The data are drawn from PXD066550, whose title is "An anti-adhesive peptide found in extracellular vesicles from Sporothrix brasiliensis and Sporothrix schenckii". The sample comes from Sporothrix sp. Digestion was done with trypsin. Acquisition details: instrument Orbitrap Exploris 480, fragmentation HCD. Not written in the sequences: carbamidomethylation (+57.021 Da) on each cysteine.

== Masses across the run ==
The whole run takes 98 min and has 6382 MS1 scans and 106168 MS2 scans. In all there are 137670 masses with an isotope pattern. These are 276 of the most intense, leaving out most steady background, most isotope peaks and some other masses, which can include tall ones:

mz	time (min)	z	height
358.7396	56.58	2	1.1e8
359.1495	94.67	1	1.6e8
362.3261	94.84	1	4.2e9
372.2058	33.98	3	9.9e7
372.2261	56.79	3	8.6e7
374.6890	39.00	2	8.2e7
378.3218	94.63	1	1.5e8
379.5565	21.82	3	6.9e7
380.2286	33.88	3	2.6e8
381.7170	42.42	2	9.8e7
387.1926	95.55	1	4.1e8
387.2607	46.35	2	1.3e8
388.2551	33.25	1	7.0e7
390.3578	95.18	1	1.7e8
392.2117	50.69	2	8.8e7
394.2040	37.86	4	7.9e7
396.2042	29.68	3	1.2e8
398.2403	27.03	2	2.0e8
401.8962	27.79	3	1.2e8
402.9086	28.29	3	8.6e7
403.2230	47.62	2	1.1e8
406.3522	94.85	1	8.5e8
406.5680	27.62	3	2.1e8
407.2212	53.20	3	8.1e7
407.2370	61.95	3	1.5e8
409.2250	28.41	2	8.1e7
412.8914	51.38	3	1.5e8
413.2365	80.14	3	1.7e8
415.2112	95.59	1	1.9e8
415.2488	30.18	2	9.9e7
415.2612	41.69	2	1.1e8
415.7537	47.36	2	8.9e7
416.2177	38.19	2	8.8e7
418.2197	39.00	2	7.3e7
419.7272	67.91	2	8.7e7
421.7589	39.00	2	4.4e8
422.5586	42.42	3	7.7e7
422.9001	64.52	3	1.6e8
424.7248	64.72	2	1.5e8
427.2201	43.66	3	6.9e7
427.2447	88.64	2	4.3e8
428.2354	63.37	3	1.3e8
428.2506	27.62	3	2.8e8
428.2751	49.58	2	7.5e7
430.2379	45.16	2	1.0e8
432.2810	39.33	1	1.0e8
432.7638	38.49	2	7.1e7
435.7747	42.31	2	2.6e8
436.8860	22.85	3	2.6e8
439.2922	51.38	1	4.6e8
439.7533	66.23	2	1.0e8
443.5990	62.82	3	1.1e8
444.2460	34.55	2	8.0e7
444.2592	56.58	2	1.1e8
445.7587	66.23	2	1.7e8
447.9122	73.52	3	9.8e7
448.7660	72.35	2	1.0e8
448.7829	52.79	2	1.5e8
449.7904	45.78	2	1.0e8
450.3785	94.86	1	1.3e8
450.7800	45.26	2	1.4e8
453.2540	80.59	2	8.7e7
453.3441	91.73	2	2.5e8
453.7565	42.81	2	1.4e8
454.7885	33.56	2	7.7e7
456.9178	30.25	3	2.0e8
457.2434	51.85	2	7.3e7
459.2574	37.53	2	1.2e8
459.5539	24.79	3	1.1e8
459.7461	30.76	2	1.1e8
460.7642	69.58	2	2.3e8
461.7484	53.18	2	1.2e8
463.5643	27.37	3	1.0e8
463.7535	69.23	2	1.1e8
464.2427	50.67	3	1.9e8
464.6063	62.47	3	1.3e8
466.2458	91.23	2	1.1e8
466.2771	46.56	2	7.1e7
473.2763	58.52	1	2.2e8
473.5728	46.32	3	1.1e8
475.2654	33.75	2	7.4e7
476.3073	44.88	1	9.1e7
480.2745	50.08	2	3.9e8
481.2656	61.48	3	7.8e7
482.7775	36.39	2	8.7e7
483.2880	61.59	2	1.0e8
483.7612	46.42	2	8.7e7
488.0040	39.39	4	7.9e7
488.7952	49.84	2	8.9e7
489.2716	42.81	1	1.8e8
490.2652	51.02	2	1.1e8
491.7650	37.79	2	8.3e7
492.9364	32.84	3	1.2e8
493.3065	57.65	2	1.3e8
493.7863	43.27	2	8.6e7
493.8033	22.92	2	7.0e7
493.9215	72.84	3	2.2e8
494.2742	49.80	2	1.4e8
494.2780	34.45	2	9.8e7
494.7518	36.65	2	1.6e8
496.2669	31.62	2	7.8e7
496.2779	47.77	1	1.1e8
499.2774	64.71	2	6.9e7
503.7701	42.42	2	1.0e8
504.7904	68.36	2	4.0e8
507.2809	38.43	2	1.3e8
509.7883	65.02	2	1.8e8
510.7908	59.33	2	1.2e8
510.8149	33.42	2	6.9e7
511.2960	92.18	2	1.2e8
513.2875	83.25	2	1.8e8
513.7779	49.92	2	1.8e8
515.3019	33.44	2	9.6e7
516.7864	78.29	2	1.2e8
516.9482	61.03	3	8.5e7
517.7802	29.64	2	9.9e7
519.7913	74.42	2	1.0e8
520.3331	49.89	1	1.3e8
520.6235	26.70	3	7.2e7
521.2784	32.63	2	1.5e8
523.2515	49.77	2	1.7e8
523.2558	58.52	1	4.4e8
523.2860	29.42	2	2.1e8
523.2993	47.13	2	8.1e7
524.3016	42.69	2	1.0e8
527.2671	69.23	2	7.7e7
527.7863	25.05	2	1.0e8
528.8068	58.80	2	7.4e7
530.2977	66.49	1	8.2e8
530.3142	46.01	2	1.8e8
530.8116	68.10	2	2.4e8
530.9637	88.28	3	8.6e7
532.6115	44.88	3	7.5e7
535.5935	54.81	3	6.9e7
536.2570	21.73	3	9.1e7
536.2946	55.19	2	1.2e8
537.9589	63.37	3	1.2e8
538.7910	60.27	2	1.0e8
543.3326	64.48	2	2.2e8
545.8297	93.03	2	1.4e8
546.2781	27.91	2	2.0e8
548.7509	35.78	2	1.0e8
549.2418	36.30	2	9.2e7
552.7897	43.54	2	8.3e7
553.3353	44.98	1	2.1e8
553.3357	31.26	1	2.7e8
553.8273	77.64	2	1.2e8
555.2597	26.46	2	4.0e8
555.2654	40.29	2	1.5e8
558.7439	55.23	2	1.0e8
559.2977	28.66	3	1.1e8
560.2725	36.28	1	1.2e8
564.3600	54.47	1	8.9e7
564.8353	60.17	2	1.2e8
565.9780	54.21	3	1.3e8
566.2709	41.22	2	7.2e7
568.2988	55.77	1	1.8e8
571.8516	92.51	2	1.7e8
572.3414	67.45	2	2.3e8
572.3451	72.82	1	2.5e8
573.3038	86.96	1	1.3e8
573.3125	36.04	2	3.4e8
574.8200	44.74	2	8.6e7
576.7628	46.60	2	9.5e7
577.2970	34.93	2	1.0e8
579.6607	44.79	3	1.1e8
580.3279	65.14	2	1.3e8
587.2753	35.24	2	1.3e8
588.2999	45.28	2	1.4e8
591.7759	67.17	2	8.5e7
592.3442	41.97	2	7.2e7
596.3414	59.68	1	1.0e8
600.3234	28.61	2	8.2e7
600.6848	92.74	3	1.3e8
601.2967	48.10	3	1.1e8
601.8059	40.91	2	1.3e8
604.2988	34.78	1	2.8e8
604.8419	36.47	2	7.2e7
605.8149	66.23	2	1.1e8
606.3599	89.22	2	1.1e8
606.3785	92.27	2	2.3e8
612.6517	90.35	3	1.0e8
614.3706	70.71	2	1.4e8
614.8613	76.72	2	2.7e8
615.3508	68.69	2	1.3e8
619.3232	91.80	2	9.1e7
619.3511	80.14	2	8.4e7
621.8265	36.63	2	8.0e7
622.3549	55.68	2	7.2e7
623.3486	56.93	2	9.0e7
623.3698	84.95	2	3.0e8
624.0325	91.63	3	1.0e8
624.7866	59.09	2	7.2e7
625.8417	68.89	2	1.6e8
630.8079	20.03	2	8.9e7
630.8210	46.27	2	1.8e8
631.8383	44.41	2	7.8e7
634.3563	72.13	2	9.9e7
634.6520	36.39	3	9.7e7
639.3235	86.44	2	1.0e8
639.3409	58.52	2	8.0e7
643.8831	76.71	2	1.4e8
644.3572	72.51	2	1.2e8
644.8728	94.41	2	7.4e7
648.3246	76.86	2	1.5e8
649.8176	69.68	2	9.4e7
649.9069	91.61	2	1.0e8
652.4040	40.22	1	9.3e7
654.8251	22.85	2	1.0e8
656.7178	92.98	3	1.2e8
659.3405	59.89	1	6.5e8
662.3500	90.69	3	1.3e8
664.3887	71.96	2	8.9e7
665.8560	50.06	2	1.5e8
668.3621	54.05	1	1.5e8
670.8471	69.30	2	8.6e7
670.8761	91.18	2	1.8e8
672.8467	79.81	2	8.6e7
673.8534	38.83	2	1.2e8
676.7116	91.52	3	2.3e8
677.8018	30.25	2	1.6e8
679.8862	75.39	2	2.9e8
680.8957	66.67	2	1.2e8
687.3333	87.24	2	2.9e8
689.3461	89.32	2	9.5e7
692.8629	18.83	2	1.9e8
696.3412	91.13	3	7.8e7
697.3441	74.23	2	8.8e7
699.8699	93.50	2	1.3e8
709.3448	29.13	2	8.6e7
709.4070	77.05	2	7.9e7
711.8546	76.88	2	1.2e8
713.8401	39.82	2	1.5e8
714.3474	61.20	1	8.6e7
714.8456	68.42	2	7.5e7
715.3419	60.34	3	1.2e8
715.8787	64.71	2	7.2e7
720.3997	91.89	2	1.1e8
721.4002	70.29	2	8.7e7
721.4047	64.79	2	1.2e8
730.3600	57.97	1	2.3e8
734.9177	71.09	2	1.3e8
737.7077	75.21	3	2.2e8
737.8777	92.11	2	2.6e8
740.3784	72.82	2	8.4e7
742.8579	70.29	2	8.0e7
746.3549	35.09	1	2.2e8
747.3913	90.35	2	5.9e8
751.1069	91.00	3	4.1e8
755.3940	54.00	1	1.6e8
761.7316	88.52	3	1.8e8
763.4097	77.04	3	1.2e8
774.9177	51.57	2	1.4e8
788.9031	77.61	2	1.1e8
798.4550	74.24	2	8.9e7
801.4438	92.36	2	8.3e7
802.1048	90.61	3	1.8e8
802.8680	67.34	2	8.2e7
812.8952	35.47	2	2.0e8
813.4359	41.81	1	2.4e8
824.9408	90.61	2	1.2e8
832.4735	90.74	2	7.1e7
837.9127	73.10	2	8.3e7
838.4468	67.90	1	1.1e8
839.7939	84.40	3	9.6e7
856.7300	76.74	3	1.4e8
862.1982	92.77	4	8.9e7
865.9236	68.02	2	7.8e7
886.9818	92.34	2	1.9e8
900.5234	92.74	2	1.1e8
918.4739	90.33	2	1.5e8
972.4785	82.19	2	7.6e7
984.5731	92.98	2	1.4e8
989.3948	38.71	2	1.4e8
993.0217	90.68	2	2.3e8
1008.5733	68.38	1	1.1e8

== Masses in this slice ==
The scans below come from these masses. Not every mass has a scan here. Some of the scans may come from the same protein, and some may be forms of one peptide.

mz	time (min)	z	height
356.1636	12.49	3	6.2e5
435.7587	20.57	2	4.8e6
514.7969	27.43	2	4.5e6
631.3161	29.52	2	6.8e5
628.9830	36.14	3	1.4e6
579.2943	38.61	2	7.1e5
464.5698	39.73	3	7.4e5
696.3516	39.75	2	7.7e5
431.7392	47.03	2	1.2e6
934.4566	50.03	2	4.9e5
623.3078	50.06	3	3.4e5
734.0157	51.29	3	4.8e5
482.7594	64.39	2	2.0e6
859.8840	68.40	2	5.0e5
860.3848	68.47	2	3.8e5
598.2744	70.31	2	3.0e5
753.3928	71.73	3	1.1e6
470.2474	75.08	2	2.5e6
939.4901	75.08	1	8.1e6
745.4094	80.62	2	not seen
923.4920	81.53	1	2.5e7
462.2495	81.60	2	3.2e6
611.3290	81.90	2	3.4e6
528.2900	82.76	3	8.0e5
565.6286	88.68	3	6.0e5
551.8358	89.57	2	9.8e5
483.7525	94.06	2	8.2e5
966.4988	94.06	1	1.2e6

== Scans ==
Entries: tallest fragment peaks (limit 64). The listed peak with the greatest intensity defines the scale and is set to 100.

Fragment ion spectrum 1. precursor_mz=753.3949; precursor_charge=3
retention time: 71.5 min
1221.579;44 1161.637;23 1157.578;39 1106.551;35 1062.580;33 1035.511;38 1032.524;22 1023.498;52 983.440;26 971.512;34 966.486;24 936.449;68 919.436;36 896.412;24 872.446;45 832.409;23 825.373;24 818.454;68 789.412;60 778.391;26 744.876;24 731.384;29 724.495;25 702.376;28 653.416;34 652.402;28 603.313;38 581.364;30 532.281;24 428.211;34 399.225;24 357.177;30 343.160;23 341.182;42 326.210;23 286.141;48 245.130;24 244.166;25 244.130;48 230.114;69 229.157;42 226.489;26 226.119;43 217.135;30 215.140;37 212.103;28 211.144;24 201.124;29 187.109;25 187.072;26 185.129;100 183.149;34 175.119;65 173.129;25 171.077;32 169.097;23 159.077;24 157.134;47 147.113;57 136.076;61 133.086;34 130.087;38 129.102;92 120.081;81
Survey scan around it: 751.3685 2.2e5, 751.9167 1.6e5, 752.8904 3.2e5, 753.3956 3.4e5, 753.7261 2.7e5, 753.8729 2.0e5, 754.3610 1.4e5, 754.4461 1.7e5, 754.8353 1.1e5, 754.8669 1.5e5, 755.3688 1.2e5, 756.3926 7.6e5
Shortlist:
- ALAVHPTQPFVLSASDDM[Oxidation]TIK selected as M+1, probability 90%
Source protein: Coatomer subunit beta' (SEC27, A0ABP0B3I8, Sporothrix eucalyptigena)
Assigned peaks:
ion	m/z
immonium F	120.081
y1-H2O	129.102
y1-NH3	130.087
y1	147.113
a2	157.134
b2	185.129
b8	818.454
y7	825.373
y8-CH4SO	832.409
y8	896.412
y9-CH4SO	919.436
y9	983.440
y10-CH4SO	1032.524
b10	1062.580
b11	1161.637

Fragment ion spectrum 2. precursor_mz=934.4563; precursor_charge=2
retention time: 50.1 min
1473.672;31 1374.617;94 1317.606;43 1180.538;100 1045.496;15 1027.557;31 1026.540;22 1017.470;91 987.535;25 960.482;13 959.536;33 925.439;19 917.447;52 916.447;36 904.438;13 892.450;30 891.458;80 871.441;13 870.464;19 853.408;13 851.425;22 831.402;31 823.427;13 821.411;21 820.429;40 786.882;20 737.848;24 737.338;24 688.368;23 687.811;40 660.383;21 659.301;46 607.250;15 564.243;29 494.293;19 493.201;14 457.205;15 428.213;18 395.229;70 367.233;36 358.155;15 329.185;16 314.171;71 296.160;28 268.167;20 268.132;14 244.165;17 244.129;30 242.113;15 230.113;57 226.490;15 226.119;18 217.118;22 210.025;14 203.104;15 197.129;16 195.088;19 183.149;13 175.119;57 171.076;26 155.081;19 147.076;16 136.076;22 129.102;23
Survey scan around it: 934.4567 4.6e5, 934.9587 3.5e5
Shortlist:
- [Gln->pyro-Glu]-QAIVVGHYGENAQASNAR, probability 90%
Source protein: Profilin (PFY1, A0ABP0C9F7, Sporothrix eucalyptigena)
Assigned peaks:
ion	m/z
immonium Y	136.076
a2	155.081
y1	175.119
internal GH	195.088
a3	268.167
b3	296.160
a4	367.233
b4	395.229
b5	494.293
y12^2	659.301
a7	660.383
y13^2	687.811
b7	688.368
y14^2	737.338
y15^2	786.882
y8	831.402
b8	851.425
parent-H2O^2	925.439
y10	1017.470
y11	1180.538
y12	1317.606
y13	1374.617
y14	1473.672

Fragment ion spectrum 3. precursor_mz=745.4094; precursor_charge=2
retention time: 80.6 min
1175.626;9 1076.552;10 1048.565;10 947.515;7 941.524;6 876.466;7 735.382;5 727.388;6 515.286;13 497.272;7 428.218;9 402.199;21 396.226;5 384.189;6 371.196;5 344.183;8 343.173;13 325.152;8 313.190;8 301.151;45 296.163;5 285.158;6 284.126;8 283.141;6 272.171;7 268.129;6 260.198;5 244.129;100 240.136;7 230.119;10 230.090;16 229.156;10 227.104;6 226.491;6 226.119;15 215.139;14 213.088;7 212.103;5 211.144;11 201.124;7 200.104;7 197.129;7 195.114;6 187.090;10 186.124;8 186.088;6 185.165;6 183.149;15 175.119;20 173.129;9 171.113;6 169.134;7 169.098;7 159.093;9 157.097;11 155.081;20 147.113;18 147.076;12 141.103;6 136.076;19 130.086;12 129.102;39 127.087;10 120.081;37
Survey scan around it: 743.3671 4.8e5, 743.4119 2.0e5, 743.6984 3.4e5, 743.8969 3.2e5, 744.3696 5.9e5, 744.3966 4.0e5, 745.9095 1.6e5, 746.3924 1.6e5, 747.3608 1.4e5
Shortlist:
- QGVGVGFDDGVVVIK selected as M+1, probability 75%
Source protein: Coatomer subunit beta' (SEC27, A0ABP0B3I8, Sporothrix eucalyptigena), if the peptide is right
Assigned peaks:
ion	m/z
immonium F	120.081
y1-H2O	129.102
y1-NH3	130.086
y1	147.113
b2	186.088
y2	260.198
b3-NH3	268.129
b3	285.158
b4-NH3	325.152
y10	1048.565

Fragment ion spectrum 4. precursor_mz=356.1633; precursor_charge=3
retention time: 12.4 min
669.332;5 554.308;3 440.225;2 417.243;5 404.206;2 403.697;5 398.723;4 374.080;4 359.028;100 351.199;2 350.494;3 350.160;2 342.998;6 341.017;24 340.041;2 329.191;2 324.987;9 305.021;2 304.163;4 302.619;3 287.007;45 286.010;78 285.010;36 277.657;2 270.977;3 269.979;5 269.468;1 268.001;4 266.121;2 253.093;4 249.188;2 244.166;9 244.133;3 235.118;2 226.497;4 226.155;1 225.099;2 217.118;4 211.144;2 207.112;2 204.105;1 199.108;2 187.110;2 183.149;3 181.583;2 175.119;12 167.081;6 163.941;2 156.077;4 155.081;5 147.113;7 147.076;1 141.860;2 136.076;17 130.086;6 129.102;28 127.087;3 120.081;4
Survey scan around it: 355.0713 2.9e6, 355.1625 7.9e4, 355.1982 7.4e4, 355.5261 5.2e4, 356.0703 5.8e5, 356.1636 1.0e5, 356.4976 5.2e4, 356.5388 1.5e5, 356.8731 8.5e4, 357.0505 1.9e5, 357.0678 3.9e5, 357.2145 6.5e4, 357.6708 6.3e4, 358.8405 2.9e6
Shortlist:
- EMHDHLER, probability 90%
Source protein: 4-hydroxyphenylpyruvate dioxygenase (SEUCBS140593_009497, A0ABP0CVB4, Sporothrix eucalyptigena)
Assigned peaks:
ion	m/z
y1	175.119
y6^3	269.468
y4^2	277.657
y2	304.163
parent-H2O^3	350.160
y6^2	403.697
y3	417.243
y4	554.308
y5	669.332

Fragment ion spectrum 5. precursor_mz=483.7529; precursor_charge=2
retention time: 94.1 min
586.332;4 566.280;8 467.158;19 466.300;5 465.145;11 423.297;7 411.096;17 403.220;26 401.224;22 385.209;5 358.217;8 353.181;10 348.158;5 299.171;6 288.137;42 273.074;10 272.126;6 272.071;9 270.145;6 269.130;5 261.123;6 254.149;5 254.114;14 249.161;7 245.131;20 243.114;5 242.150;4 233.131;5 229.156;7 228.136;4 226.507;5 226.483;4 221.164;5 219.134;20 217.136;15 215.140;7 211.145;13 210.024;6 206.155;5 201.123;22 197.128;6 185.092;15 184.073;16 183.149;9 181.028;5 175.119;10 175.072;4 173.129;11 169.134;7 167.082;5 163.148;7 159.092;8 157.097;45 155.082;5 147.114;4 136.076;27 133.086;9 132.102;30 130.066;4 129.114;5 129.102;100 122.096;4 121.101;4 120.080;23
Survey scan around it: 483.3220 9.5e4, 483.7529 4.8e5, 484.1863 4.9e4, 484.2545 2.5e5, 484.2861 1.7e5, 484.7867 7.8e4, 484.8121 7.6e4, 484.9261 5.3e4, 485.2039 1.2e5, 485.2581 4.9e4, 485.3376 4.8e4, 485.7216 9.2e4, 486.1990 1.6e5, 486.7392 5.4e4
Shortlist:
- [Carbamyl]-IMLYPSSI, probability 90%
Source protein: 60S ribosomal protein L33B (RPL33B, A0ABP0BES9, Sporothrix eucalyptigena)
Assigned peaks:
ion	m/z
a1	129.102
y1	132.102
immonium Y	136.076
b1	157.097
internal PS-H2O	167.082
internal SS	175.072
internal PS	185.092
y2-H2O	201.123
internal ML-CO	217.136
y2	219.134
internal ML	245.131
internal PSS-H2O	254.114
internal YP	261.123
internal PSS	272.126
b2	288.137
internal YPS	348.158
y4-H2O	385.209
b3	401.224
y4	403.220
y5	566.280

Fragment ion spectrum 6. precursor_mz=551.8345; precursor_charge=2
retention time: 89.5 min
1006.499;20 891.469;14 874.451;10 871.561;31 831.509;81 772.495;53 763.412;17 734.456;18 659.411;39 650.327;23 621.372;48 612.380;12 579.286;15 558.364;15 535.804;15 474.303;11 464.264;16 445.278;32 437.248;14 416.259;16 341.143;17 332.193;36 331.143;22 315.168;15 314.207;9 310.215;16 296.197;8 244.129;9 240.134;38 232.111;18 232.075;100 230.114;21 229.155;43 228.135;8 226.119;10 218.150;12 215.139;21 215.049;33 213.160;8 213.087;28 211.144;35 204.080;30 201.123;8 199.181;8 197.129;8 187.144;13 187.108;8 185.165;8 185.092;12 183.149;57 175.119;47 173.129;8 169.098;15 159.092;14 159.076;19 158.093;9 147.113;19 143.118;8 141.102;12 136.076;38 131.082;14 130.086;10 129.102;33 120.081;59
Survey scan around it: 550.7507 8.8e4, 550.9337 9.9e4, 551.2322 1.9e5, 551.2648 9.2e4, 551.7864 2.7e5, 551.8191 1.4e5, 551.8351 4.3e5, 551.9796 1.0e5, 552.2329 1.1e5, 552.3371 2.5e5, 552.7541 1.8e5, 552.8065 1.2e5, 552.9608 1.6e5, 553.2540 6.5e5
Shortlist:
- SALPIFLSVR, probability 95%
Source protein: Protein required for normal CLN1 and CLN2 G1 cyclin expression (CTR9, A0ABP0CEF5, Sporothrix eucalyptigena)
Assigned peaks:
ion	m/z
immonium F	120.081
a2	131.082
y1-NH3	158.093
b2	159.076
y1	175.119
y7^2	416.259
y4	474.303
y5	621.372
y6	734.456
y7	831.509

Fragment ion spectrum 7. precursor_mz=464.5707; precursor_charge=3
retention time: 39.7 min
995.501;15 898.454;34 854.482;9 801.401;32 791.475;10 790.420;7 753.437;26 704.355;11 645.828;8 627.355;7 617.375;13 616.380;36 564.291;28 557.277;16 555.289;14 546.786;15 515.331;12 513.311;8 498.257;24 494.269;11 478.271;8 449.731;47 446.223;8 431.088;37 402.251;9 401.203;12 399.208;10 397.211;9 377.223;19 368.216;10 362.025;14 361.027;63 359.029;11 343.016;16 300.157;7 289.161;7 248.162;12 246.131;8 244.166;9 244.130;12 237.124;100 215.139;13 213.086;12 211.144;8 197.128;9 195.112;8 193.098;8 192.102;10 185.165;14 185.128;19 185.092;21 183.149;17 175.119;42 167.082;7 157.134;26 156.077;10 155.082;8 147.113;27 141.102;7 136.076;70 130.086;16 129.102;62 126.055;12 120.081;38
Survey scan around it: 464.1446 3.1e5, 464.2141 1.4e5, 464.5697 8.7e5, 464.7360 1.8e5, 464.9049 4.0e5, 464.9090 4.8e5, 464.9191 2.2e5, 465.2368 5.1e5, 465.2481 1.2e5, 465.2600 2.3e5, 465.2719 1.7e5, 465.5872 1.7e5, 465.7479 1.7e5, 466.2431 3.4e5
Shortlist:
- TYGDTTHTLLNR, probability 99%
Source protein: 4-hydroxyphenylpyruvate dioxygenase (SEUCBS140593_009497, A0ABP0CVB4, Sporothrix eucalyptigena)
Assigned peaks:
ion	m/z
immonium Y	136.076
y1	175.119
a2	237.124
y2	289.161
y6-H2O^2	368.216
y6^2	377.223
y3	402.251
y8^2	478.271
y4	515.331
y10-H2O^2	555.289
y10^2	564.291
y5	616.380
y11^2	645.828
y6	753.437
y7	854.482

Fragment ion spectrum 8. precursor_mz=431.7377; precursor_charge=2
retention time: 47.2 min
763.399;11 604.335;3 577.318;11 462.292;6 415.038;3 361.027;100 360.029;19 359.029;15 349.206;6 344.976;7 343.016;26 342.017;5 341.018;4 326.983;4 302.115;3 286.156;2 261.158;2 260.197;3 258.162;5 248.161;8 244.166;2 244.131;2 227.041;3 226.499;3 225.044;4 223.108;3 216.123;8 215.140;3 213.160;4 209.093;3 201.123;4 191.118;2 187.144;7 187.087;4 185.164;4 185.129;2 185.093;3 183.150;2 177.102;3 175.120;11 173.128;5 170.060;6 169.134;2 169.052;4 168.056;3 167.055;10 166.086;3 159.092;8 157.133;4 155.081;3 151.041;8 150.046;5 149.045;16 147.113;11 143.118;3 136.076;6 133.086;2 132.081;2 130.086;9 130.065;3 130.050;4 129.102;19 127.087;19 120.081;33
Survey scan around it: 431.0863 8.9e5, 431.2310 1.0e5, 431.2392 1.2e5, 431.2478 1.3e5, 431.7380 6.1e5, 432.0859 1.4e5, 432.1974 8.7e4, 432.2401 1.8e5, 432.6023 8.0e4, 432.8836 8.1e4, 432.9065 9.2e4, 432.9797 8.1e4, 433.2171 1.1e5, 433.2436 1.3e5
Shortlist:
- VWDLTTK, probability 95%
Source protein: Coatomer subunit beta' (SEC27, A0ABP0B3I8, Sporothrix eucalyptigena)
Assigned peaks:
ion	m/z
y1-H2O	129.102
y1-NH3	130.086
y1	147.113
immonium W	159.092
y2	248.161
a2	258.162
b2	286.156
y3	349.206
y4	462.292
y5	577.318
y6	763.399

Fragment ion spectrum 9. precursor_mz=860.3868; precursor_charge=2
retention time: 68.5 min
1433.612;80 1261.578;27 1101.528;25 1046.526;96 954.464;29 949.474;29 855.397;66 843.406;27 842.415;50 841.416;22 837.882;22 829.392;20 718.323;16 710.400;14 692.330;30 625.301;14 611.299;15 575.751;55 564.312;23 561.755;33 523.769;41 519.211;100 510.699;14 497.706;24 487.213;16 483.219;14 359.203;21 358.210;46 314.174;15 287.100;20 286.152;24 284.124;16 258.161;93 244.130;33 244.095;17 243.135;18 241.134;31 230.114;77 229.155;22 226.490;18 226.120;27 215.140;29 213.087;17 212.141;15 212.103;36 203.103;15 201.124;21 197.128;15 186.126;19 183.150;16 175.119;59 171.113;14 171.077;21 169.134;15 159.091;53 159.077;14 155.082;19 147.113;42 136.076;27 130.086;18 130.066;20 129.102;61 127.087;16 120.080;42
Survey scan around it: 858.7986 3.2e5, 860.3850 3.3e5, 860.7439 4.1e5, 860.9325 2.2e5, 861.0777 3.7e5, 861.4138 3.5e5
Shortlist:
- WVGDCFVYTNSTNR selected as M+1, probability 99%
Source protein: a variant or close relative of Coatomer subunit beta' (SEC27, A0ABP0B3I8, Sporothrix eucalyptigena)
Assigned peaks:
ion	m/z
immonium F	120.080
immonium Y	136.076
immonium W	159.091
y1	175.119
a2	258.161
b2	286.152
y6	692.330
y7	855.397
y8	954.464
y9	1101.528
y10	1261.578
y12	1433.612

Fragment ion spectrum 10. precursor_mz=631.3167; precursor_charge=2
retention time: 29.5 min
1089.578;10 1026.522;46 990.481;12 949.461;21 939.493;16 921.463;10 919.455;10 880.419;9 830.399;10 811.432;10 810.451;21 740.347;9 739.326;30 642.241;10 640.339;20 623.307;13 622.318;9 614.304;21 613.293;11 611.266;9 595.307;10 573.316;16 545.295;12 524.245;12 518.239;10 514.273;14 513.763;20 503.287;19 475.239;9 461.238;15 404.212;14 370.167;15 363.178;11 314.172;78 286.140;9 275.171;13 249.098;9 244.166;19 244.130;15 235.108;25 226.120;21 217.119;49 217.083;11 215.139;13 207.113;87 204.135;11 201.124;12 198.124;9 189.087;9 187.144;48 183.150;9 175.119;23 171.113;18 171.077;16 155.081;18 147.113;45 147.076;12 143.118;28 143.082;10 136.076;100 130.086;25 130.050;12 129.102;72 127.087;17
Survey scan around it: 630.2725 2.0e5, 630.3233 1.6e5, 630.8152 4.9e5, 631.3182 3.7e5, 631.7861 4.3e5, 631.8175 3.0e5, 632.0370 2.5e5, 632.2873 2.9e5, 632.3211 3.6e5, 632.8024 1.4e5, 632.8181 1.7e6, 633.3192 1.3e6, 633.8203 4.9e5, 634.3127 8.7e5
Shortlist:
- AYSEGLHVAGEK selected as M+1, probability 85%
- AYSEGLHIAGDK selected as M+1, probability 15%
Different peptides fit this precursor.
Source protein: a variant or close relative of Profilin (PFY1, A0ABP0C9F7, Sporothrix eucalyptigena)
Assigned peaks, assuming the first:
ion	m/z
y1-H2O	129.102
y1-NH3	130.086
immonium Y	136.076
y1	147.113
a2	207.113
b2	235.108
y4	404.212
y9-H2O^2	461.238
y5	503.287
y10^2	513.763
y11^2	595.307
y6-NH3	623.307
y6	640.339
b7-H2O	740.347
y8	810.451
y9-H2O	921.463
y9	939.493
y10	1026.522

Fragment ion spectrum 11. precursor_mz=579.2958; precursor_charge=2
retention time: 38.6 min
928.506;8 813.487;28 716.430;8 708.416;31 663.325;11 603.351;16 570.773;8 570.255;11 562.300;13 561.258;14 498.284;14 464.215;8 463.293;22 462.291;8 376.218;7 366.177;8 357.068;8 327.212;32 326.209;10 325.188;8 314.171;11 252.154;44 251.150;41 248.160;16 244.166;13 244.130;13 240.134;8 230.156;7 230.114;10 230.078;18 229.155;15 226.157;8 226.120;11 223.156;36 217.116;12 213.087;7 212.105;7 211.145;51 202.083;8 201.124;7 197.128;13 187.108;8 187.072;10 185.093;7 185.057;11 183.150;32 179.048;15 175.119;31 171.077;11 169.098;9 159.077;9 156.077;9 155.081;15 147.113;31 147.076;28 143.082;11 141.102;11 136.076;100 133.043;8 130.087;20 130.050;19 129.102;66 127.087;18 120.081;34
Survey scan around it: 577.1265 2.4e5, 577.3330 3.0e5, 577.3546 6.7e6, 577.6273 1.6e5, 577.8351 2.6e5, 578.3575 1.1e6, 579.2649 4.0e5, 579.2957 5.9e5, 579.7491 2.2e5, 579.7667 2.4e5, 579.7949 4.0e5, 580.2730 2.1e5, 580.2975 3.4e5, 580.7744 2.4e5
Shortlist:
- DNDPINLQTK, probability 90%
Source protein: Coatomer subunit beta' (SEC27, A0ABP0B3I8, Sporothrix eucalyptigena)
Assigned peaks:
ion	m/z
y1-H2O	129.102
y1-NH3	130.087
y1	147.113
a2	202.083
b2	230.078
y2	248.160
y3	376.218
parent-NH3^2	570.773
y5	603.351
y6	716.430
y7	813.487
y8	928.506

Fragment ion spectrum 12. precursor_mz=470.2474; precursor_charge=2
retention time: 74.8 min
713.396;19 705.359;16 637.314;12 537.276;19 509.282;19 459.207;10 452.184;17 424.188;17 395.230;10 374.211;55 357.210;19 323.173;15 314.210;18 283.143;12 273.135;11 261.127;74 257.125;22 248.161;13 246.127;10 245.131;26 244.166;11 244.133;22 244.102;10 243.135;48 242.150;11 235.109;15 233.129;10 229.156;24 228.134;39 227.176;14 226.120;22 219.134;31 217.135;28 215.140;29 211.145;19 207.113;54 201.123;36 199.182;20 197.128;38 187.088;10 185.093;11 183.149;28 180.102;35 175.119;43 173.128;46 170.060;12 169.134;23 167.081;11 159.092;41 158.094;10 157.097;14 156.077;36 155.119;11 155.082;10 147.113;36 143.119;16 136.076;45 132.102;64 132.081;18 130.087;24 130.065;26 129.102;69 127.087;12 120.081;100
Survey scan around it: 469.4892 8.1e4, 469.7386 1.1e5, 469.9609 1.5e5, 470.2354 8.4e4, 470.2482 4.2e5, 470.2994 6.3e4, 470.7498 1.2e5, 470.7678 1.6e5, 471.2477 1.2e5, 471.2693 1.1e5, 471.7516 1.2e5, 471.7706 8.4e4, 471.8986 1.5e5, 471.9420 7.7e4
Compared with scan 5, the neutral mass is about 27.01 Da lighter. Recurring here: that scan's y1 and y2. Moved by the same mass: that scan's b2 to 261.127, b3 to 374.211.
Shortlist:
- IM[Oxidation]LYPSSI, probability 98%
Source protein: 60S ribosomal protein L33B (RPL33B, A0ABP0BES9, Sporothrix eucalyptigena)
Assigned peaks:
ion	m/z
y1	132.102
immonium Y	136.076
b2-CH4SO	197.128
y2-H2O	201.123
y2	219.134
a2	233.129
b2	261.127
b3	374.211
internal M[Oxidation]LY	424.188
a4	509.282
b4	537.276

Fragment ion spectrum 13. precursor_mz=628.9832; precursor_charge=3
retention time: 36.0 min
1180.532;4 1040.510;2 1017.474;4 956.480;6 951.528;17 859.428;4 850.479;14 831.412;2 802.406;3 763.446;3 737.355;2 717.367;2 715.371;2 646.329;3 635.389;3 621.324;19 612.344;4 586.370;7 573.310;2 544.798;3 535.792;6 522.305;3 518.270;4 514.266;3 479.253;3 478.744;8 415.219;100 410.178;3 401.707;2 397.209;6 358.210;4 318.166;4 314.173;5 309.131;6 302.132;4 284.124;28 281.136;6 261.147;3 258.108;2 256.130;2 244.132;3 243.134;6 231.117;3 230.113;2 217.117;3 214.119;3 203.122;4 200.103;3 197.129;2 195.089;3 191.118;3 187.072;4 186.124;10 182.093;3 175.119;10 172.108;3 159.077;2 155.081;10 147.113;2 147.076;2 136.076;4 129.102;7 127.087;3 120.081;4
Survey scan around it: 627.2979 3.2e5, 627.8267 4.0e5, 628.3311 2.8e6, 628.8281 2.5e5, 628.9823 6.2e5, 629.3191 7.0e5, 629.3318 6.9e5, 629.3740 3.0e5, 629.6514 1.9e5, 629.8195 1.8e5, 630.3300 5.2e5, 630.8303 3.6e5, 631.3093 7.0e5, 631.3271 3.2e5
Against scan 2, the neutral mass is about 17.03 Da heavier. The peaks in common include that scan's y1, y8, y10 and y11.
Shortlist:
- QAIVVGHYGENAQASNAR, probability 90%
Source protein: Profilin (PFY1, A0ABP0C9F7, Sporothrix eucalyptigena)
Assigned peaks:
ion	m/z
immonium Y	136.076
a2	172.108
y1	175.119
b2-H2O	182.093
b2	200.103
y5	518.270
y6	646.329
y7	717.367
y14^2	737.355
y8	831.412
y10	1017.474
y11	1180.532

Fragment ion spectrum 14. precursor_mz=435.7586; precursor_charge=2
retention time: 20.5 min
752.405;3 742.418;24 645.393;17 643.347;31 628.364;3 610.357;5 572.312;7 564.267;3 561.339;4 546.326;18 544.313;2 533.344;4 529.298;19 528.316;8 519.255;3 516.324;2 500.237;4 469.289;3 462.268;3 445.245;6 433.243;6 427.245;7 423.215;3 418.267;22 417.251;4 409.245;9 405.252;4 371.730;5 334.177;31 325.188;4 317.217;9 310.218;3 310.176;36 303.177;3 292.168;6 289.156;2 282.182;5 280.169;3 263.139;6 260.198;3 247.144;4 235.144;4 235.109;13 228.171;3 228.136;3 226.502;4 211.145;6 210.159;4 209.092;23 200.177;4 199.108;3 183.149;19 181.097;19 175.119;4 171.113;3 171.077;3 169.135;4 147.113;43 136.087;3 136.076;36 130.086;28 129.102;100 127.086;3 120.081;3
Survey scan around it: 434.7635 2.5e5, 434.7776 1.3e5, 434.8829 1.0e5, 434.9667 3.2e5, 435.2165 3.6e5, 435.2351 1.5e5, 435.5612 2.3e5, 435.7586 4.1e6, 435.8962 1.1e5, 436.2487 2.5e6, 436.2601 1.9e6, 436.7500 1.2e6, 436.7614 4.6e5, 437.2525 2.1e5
Shortlist:
- KVAYVYK, probability 99%
Source protein: 60S ribosomal protein L33B (RPL33B, A0ABP0BES9, Sporothrix eucalyptigena)
Assigned peaks:
ion	m/z
y1-H2O	129.102
y1-NH3	130.086
immonium Y	136.076
y1	147.113
a2	200.177
b2-H2O	210.159
b2-NH3	211.145
b2	228.171
b3-NH3	282.182
y2-H2O	292.168
y2	310.176
internal VAY	334.177
y3	409.245
parent-NH3^2	427.245
internal VAYV	433.243
b4-NH3	445.245
b4	462.268
a5	533.344
b5-NH3	544.313
b5	561.339
y4	572.312
y5	643.347
y6	742.418

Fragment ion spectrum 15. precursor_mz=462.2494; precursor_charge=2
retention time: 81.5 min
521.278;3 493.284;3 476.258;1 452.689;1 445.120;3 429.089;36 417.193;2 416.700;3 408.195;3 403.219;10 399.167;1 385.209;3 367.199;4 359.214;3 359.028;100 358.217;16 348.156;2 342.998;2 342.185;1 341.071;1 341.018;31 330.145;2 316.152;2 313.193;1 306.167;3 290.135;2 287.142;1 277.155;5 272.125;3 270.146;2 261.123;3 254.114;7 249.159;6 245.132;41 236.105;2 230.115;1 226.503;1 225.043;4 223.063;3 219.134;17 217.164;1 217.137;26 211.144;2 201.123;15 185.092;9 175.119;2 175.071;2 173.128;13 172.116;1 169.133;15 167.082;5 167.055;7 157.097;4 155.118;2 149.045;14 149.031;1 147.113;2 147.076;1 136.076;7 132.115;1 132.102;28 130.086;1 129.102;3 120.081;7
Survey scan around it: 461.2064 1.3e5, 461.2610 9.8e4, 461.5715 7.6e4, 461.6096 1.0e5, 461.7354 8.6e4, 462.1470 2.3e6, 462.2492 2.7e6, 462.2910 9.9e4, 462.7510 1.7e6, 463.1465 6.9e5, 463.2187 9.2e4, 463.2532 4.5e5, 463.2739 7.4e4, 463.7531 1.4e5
Compared with scan 12, the neutral mass is about 16.00 Da lighter. The peaks in common include that scan's y1 and y2. Shifted by that mass: scan 12's b2 to 245.132, b3 to 358.217, b4 to 521.278.
Shortlist:
- IMLYPSSI, probability 99%
Source protein: 60S ribosomal protein L33B (RPL33B, A0ABP0BES9, Sporothrix eucalyptigena)
Assigned peaks:
ion	m/z
y1	132.102
immonium Y	136.076
y2-H2O	201.123
a2	217.137
y2	219.134
b2	245.132
internal PSS-H2O	254.114
internal PSS	272.125
y3	306.167
internal YPS-H2O	330.145
internal YPS	348.156
b3	358.217
y4-H2O	385.209
y4	403.219
internal MLY	408.195
a4	493.284
b4	521.278

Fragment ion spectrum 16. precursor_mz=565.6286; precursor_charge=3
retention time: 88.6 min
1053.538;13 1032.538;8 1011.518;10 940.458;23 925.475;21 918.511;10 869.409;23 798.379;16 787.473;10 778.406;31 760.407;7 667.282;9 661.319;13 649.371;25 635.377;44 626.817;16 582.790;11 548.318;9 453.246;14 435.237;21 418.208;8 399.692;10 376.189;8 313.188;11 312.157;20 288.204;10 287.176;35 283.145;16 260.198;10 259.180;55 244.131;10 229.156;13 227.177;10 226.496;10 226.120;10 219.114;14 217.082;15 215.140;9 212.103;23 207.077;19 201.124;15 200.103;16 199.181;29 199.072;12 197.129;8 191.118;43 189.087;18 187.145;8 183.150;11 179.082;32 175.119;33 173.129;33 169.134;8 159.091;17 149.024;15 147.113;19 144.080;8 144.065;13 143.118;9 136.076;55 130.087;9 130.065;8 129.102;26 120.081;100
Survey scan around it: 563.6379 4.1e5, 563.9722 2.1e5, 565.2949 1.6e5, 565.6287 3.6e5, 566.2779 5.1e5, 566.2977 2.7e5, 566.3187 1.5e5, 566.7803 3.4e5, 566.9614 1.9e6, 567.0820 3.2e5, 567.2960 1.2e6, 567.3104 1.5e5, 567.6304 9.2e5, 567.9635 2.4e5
Shortlist:
- DTLIAQLAAHEDELR, probability 99%
Source protein: Nucleolar protein 9 (NOP9, A0ABP0BBV3, Sporothrix eucalyptigena)
Assigned peaks:
ion	m/z
y1	175.119
a2	189.087
b2-H2O	199.072
b2	217.082
y2	288.204
b3-H2O	312.157
y6^2	399.692
y10-NH3^2	582.790
y11^2	626.817
y5	661.319
y6	798.379
y7	869.409
y8	940.458
y9	1053.538

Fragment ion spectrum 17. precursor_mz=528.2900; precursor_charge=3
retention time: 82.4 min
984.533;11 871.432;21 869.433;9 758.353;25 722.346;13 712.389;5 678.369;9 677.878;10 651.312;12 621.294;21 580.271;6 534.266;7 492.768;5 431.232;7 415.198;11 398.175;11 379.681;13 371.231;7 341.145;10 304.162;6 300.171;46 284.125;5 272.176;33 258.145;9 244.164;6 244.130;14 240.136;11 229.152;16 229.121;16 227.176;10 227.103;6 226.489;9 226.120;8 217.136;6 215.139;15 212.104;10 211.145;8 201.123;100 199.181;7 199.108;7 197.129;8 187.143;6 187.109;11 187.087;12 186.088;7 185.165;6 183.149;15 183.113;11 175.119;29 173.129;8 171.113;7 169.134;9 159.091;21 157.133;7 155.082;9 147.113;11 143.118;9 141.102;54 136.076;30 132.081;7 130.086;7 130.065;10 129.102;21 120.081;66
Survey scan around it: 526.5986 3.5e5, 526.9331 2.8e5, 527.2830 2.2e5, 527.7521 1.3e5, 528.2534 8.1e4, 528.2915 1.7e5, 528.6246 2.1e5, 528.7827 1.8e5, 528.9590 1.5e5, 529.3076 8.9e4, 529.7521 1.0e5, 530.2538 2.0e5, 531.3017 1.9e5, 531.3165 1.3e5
Shortlist:
- DLGSLLLLHSSTGNR, probability 99%
Source protein: Coatomer subunit beta' (SEC27, A0ABP0B3I8, Sporothrix eucalyptigena)
Assigned peaks:
ion	m/z
y1	175.119
a2	201.123
b2	229.121
a3	258.145
internal LGSL	371.231
y7^2	379.681
y9^2	492.768
y5	534.266
y6	621.294
y13^2	677.878
y7	758.353
y8	871.432
y9	984.533

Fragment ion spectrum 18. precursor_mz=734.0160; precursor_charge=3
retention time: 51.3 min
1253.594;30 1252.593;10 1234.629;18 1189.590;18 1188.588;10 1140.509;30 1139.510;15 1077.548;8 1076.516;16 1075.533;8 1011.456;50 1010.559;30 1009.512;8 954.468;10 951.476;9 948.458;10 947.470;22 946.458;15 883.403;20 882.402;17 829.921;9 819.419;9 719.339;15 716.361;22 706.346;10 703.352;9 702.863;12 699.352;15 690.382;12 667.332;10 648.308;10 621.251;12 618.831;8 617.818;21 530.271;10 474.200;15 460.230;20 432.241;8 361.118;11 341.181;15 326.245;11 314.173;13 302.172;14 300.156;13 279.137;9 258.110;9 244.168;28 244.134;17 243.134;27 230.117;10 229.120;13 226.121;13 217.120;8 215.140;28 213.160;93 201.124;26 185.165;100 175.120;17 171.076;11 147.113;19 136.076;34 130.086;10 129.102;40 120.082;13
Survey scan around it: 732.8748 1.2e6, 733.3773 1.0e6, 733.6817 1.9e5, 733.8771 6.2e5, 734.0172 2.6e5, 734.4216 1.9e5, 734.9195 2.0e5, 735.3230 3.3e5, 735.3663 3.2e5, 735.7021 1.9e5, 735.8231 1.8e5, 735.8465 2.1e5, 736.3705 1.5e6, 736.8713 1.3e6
Shortlist:
- DLGQCEVYPQTLQHSPNGR selected as M+1, probability 90%
Source protein: Coatomer subunit beta' (SEC27, A0ABP0B3I8, Sporothrix eucalyptigena)
Assigned peaks:
ion	m/z
immonium Y	136.076
y1	175.120
a2	201.124
b2	229.120
y5	530.271
y11^2	617.818
y6	667.332
y12^2	699.352
y16-H2O^2	948.458
y9	1009.512
y11	1234.629

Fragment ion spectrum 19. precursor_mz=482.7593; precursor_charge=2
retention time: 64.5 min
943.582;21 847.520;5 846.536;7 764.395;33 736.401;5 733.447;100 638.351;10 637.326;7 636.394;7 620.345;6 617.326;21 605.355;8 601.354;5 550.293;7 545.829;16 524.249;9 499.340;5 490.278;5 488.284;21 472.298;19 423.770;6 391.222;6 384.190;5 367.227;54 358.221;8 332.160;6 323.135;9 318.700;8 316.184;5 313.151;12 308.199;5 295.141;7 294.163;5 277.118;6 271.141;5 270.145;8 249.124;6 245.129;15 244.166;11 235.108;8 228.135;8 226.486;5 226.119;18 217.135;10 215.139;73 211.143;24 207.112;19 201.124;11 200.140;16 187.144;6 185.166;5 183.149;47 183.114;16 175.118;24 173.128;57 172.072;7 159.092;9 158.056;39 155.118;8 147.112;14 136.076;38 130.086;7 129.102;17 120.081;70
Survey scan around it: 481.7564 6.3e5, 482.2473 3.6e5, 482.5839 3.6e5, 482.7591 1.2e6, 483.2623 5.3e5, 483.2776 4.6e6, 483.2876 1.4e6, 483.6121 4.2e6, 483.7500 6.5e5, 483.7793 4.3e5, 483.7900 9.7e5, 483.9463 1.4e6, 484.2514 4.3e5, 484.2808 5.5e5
Shortlist:
- SLFEAIER, probability 65%
Source protein: 4-hydroxyphenylpyruvate dioxygenase (SEUCBS140593_009497, A0ABP0CVB4, Sporothrix eucalyptigena), if the peptide is right
Assigned peaks:
ion	m/z
immonium F	120.081
a2	173.128
y1	175.118
b2-H2O	183.114
b2	201.124
y4	488.284
y5	617.326
y6	764.395

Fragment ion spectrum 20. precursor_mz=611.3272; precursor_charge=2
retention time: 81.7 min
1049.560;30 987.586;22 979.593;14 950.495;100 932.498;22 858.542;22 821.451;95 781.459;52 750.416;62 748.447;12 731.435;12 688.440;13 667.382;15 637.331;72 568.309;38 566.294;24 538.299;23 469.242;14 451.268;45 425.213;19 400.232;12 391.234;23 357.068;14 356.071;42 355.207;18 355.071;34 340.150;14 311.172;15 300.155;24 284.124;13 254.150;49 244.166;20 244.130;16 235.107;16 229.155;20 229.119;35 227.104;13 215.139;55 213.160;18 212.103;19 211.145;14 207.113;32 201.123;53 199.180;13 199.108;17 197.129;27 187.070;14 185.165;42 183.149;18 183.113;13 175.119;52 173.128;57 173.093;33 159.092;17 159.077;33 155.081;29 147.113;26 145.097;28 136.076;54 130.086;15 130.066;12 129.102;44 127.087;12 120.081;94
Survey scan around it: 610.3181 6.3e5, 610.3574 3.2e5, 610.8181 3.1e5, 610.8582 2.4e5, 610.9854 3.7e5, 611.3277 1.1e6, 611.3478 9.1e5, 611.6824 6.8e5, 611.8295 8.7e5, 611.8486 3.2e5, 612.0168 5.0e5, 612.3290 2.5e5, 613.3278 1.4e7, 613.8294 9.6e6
Shortlist:
- ATVEALADYLR, probability 99%
Source protein: Profilin (PFY1, A0ABP0C9F7, Sporothrix eucalyptigena)
Assigned peaks:
ion	m/z
immonium Y	136.076
a2	145.097
b2-H2O	155.081
b2	173.093
y1	175.119
a3	244.166
b3-H2O	254.150
internal VEA	300.155
y3	451.268
y4	566.294
y5	637.331
y6	750.416
y7	821.451
y8	950.495
y9	1049.560

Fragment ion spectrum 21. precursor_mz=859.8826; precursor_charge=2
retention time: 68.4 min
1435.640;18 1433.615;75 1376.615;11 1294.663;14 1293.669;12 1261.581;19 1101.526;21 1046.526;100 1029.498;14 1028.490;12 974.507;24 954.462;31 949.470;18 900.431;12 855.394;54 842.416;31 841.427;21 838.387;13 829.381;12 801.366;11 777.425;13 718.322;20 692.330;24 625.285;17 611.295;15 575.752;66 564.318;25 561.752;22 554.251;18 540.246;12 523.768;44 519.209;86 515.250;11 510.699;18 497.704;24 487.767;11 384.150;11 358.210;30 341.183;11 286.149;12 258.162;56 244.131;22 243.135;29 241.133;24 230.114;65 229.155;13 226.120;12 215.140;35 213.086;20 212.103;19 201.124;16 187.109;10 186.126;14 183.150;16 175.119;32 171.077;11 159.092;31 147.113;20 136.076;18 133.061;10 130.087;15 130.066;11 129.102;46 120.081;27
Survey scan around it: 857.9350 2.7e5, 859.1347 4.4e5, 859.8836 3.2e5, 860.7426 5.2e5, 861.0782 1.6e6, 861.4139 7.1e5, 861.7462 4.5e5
Shortlist:
- WVGDCFVYTNSTNR, probability 99%
Source protein: a variant or close relative of Coatomer subunit beta' (SEC27, A0ABP0B3I8, Sporothrix eucalyptigena)
Assigned peaks:
ion	m/z
immonium F	120.081
immonium Y	136.076
immonium W	159.092
y1	175.119
a2	258.162
y6	692.330
y7	855.394
y8	954.462
y9	1101.526
y10	1261.581
y12	1433.615

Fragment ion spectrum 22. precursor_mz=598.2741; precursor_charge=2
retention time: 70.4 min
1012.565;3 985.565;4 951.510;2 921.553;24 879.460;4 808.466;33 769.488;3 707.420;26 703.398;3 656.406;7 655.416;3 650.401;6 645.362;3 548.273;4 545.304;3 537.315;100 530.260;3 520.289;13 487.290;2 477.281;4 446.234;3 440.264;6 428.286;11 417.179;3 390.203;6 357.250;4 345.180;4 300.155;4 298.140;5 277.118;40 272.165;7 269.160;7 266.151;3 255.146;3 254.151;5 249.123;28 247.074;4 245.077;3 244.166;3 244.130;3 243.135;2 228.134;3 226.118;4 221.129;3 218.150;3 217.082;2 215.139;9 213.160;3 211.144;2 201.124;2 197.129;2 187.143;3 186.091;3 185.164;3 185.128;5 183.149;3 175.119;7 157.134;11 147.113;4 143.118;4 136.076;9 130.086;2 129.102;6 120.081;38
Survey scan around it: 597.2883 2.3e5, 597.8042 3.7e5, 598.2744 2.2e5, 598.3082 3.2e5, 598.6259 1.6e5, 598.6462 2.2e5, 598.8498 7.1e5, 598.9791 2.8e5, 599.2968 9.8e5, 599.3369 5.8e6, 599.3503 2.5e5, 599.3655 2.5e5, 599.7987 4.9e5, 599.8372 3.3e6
Shortlist: no confident match

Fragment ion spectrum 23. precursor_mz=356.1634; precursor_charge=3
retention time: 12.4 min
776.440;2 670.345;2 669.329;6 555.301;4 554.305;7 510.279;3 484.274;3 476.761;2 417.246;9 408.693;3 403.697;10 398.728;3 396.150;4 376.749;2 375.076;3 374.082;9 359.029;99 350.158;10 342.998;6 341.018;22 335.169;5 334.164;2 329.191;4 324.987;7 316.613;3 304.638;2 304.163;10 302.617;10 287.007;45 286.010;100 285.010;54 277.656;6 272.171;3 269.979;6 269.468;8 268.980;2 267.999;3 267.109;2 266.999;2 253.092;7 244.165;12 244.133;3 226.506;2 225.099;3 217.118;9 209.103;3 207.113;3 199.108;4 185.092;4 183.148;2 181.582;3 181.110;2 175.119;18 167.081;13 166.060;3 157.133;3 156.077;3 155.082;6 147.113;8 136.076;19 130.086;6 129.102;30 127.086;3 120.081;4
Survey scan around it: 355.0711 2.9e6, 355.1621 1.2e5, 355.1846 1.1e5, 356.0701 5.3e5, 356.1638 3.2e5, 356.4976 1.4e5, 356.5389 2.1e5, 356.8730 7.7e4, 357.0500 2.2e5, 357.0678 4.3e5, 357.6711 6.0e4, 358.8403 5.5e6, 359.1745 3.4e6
Same precursor as scan 4 and at about the same time. The peaks in common include that scan's y1, y2, y3, y4, y4^2, y5, y6^2 and y6^3.
Shortlist:
- EMHDHLER, probability 90%
Source protein: 4-hydroxyphenylpyruvate dioxygenase (SEUCBS140593_009497, A0ABP0CVB4, Sporothrix eucalyptigena)
Assigned peaks:
ion	m/z
y1	175.119
y6^3	269.468
y4^2	277.656
y2	304.163
b5-H2O^2	316.613
y5^2	335.169
parent-H2O^3	350.158
y6^2	403.697
y3	417.246
y4	554.305
y5	669.329

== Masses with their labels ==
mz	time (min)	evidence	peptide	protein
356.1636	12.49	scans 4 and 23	EMHDHLER	4-hydroxyphenylpyruvate dioxygenase (A0ABP0CVB4)
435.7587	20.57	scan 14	KVAYVYK	RPL33B
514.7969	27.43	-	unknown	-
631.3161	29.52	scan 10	AYSEGLHVAGEK selected as M+1	a variant or close relative of PFY1
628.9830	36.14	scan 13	QAIVVGHYGENAQASNAR	PFY1
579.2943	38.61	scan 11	DNDPINLQTK	SEC27
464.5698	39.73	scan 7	TYGDTTHTLLNR	4-hydroxyphenylpyruvate dioxygenase (A0ABP0CVB4)
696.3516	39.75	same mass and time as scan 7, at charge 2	TYGDTTHTLLNR	4-hydroxyphenylpyruvate dioxygenase (A0ABP0CVB4)
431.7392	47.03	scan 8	VWDLTTK	SEC27
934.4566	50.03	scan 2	[Gln->pyro-Glu]-QAIVVGHYGENAQASNAR	PFY1
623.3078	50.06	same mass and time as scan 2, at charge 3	[Gln->pyro-Glu]-QAIVVGHYGENAQASNAR	PFY1
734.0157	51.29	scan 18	DLGQCEVYPQTLQHSPNGR selected as M+1	SEC27
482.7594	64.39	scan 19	SLFEAIER (uncertain)	4-hydroxyphenylpyruvate dioxygenase (A0ABP0CVB4), if the peptide is right
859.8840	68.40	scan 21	WVGDCFVYTNSTNR	a variant or close relative of SEC27
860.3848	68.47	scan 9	WVGDCFVYTNSTNR selected as M+1	a variant or close relative of SEC27
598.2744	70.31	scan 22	unknown	-
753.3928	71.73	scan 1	ALAVHPTQPFVLSASDDM[Oxidation]TIK selected as M+1	SEC27
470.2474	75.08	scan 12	IM[Oxidation]LYPSSI	RPL33B
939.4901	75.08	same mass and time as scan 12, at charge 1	IM[Oxidation]LYPSSI	RPL33B
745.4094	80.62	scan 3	QGVGVGFDDGVVVIK selected as M+1 (uncertain)	SEC27, if the peptide is right
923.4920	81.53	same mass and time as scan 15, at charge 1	IMLYPSSI	RPL33B
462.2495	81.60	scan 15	IMLYPSSI	RPL33B
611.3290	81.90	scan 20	ATVEALADYLR	PFY1
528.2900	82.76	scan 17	DLGSLLLLHSSTGNR	SEC27
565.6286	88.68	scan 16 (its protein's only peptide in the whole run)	DTLIAQLAAHEDELR	NOP9 (rests on one peptide)
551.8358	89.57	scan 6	SALPIFLSVR	CTR9
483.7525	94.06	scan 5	[Carbamyl]-IMLYPSSI	RPL33B
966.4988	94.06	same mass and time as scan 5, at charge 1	[Carbamyl]-IMLYPSSI	RPL33B

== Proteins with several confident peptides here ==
- Scans 1, 8, 9, 11, 17, 18 and 21: 6 peptides of Coatomer subunit beta' (SEC27, A0ABP0B3I8, Sporothrix eucalyptigena) or of its close relatives. Scan 3 may belong here too.
- Scans 2, 10, 13 and 20: 3 peptides of Profilin (PFY1, A0ABP0C9F7, Sporothrix eucalyptigena) or of its close relatives.
- Scans 4, 7 and 23: 2 peptides of 4-hydroxyphenylpyruvate dioxygenase (SEUCBS140593_009497, A0ABP0CVB4, Sporothrix eucalyptigena). These scans cover residues 143-150 and 215-226 of its 483 residues. Scan 19 may belong here too.
- Scans 5, 12, 14 and 15: 2 peptides of 60S ribosomal protein L33B (RPL33B, A0ABP0BES9, Sporothrix eucalyptigena). These scans cover residues 38-44 and 90-97 of its 97 residues.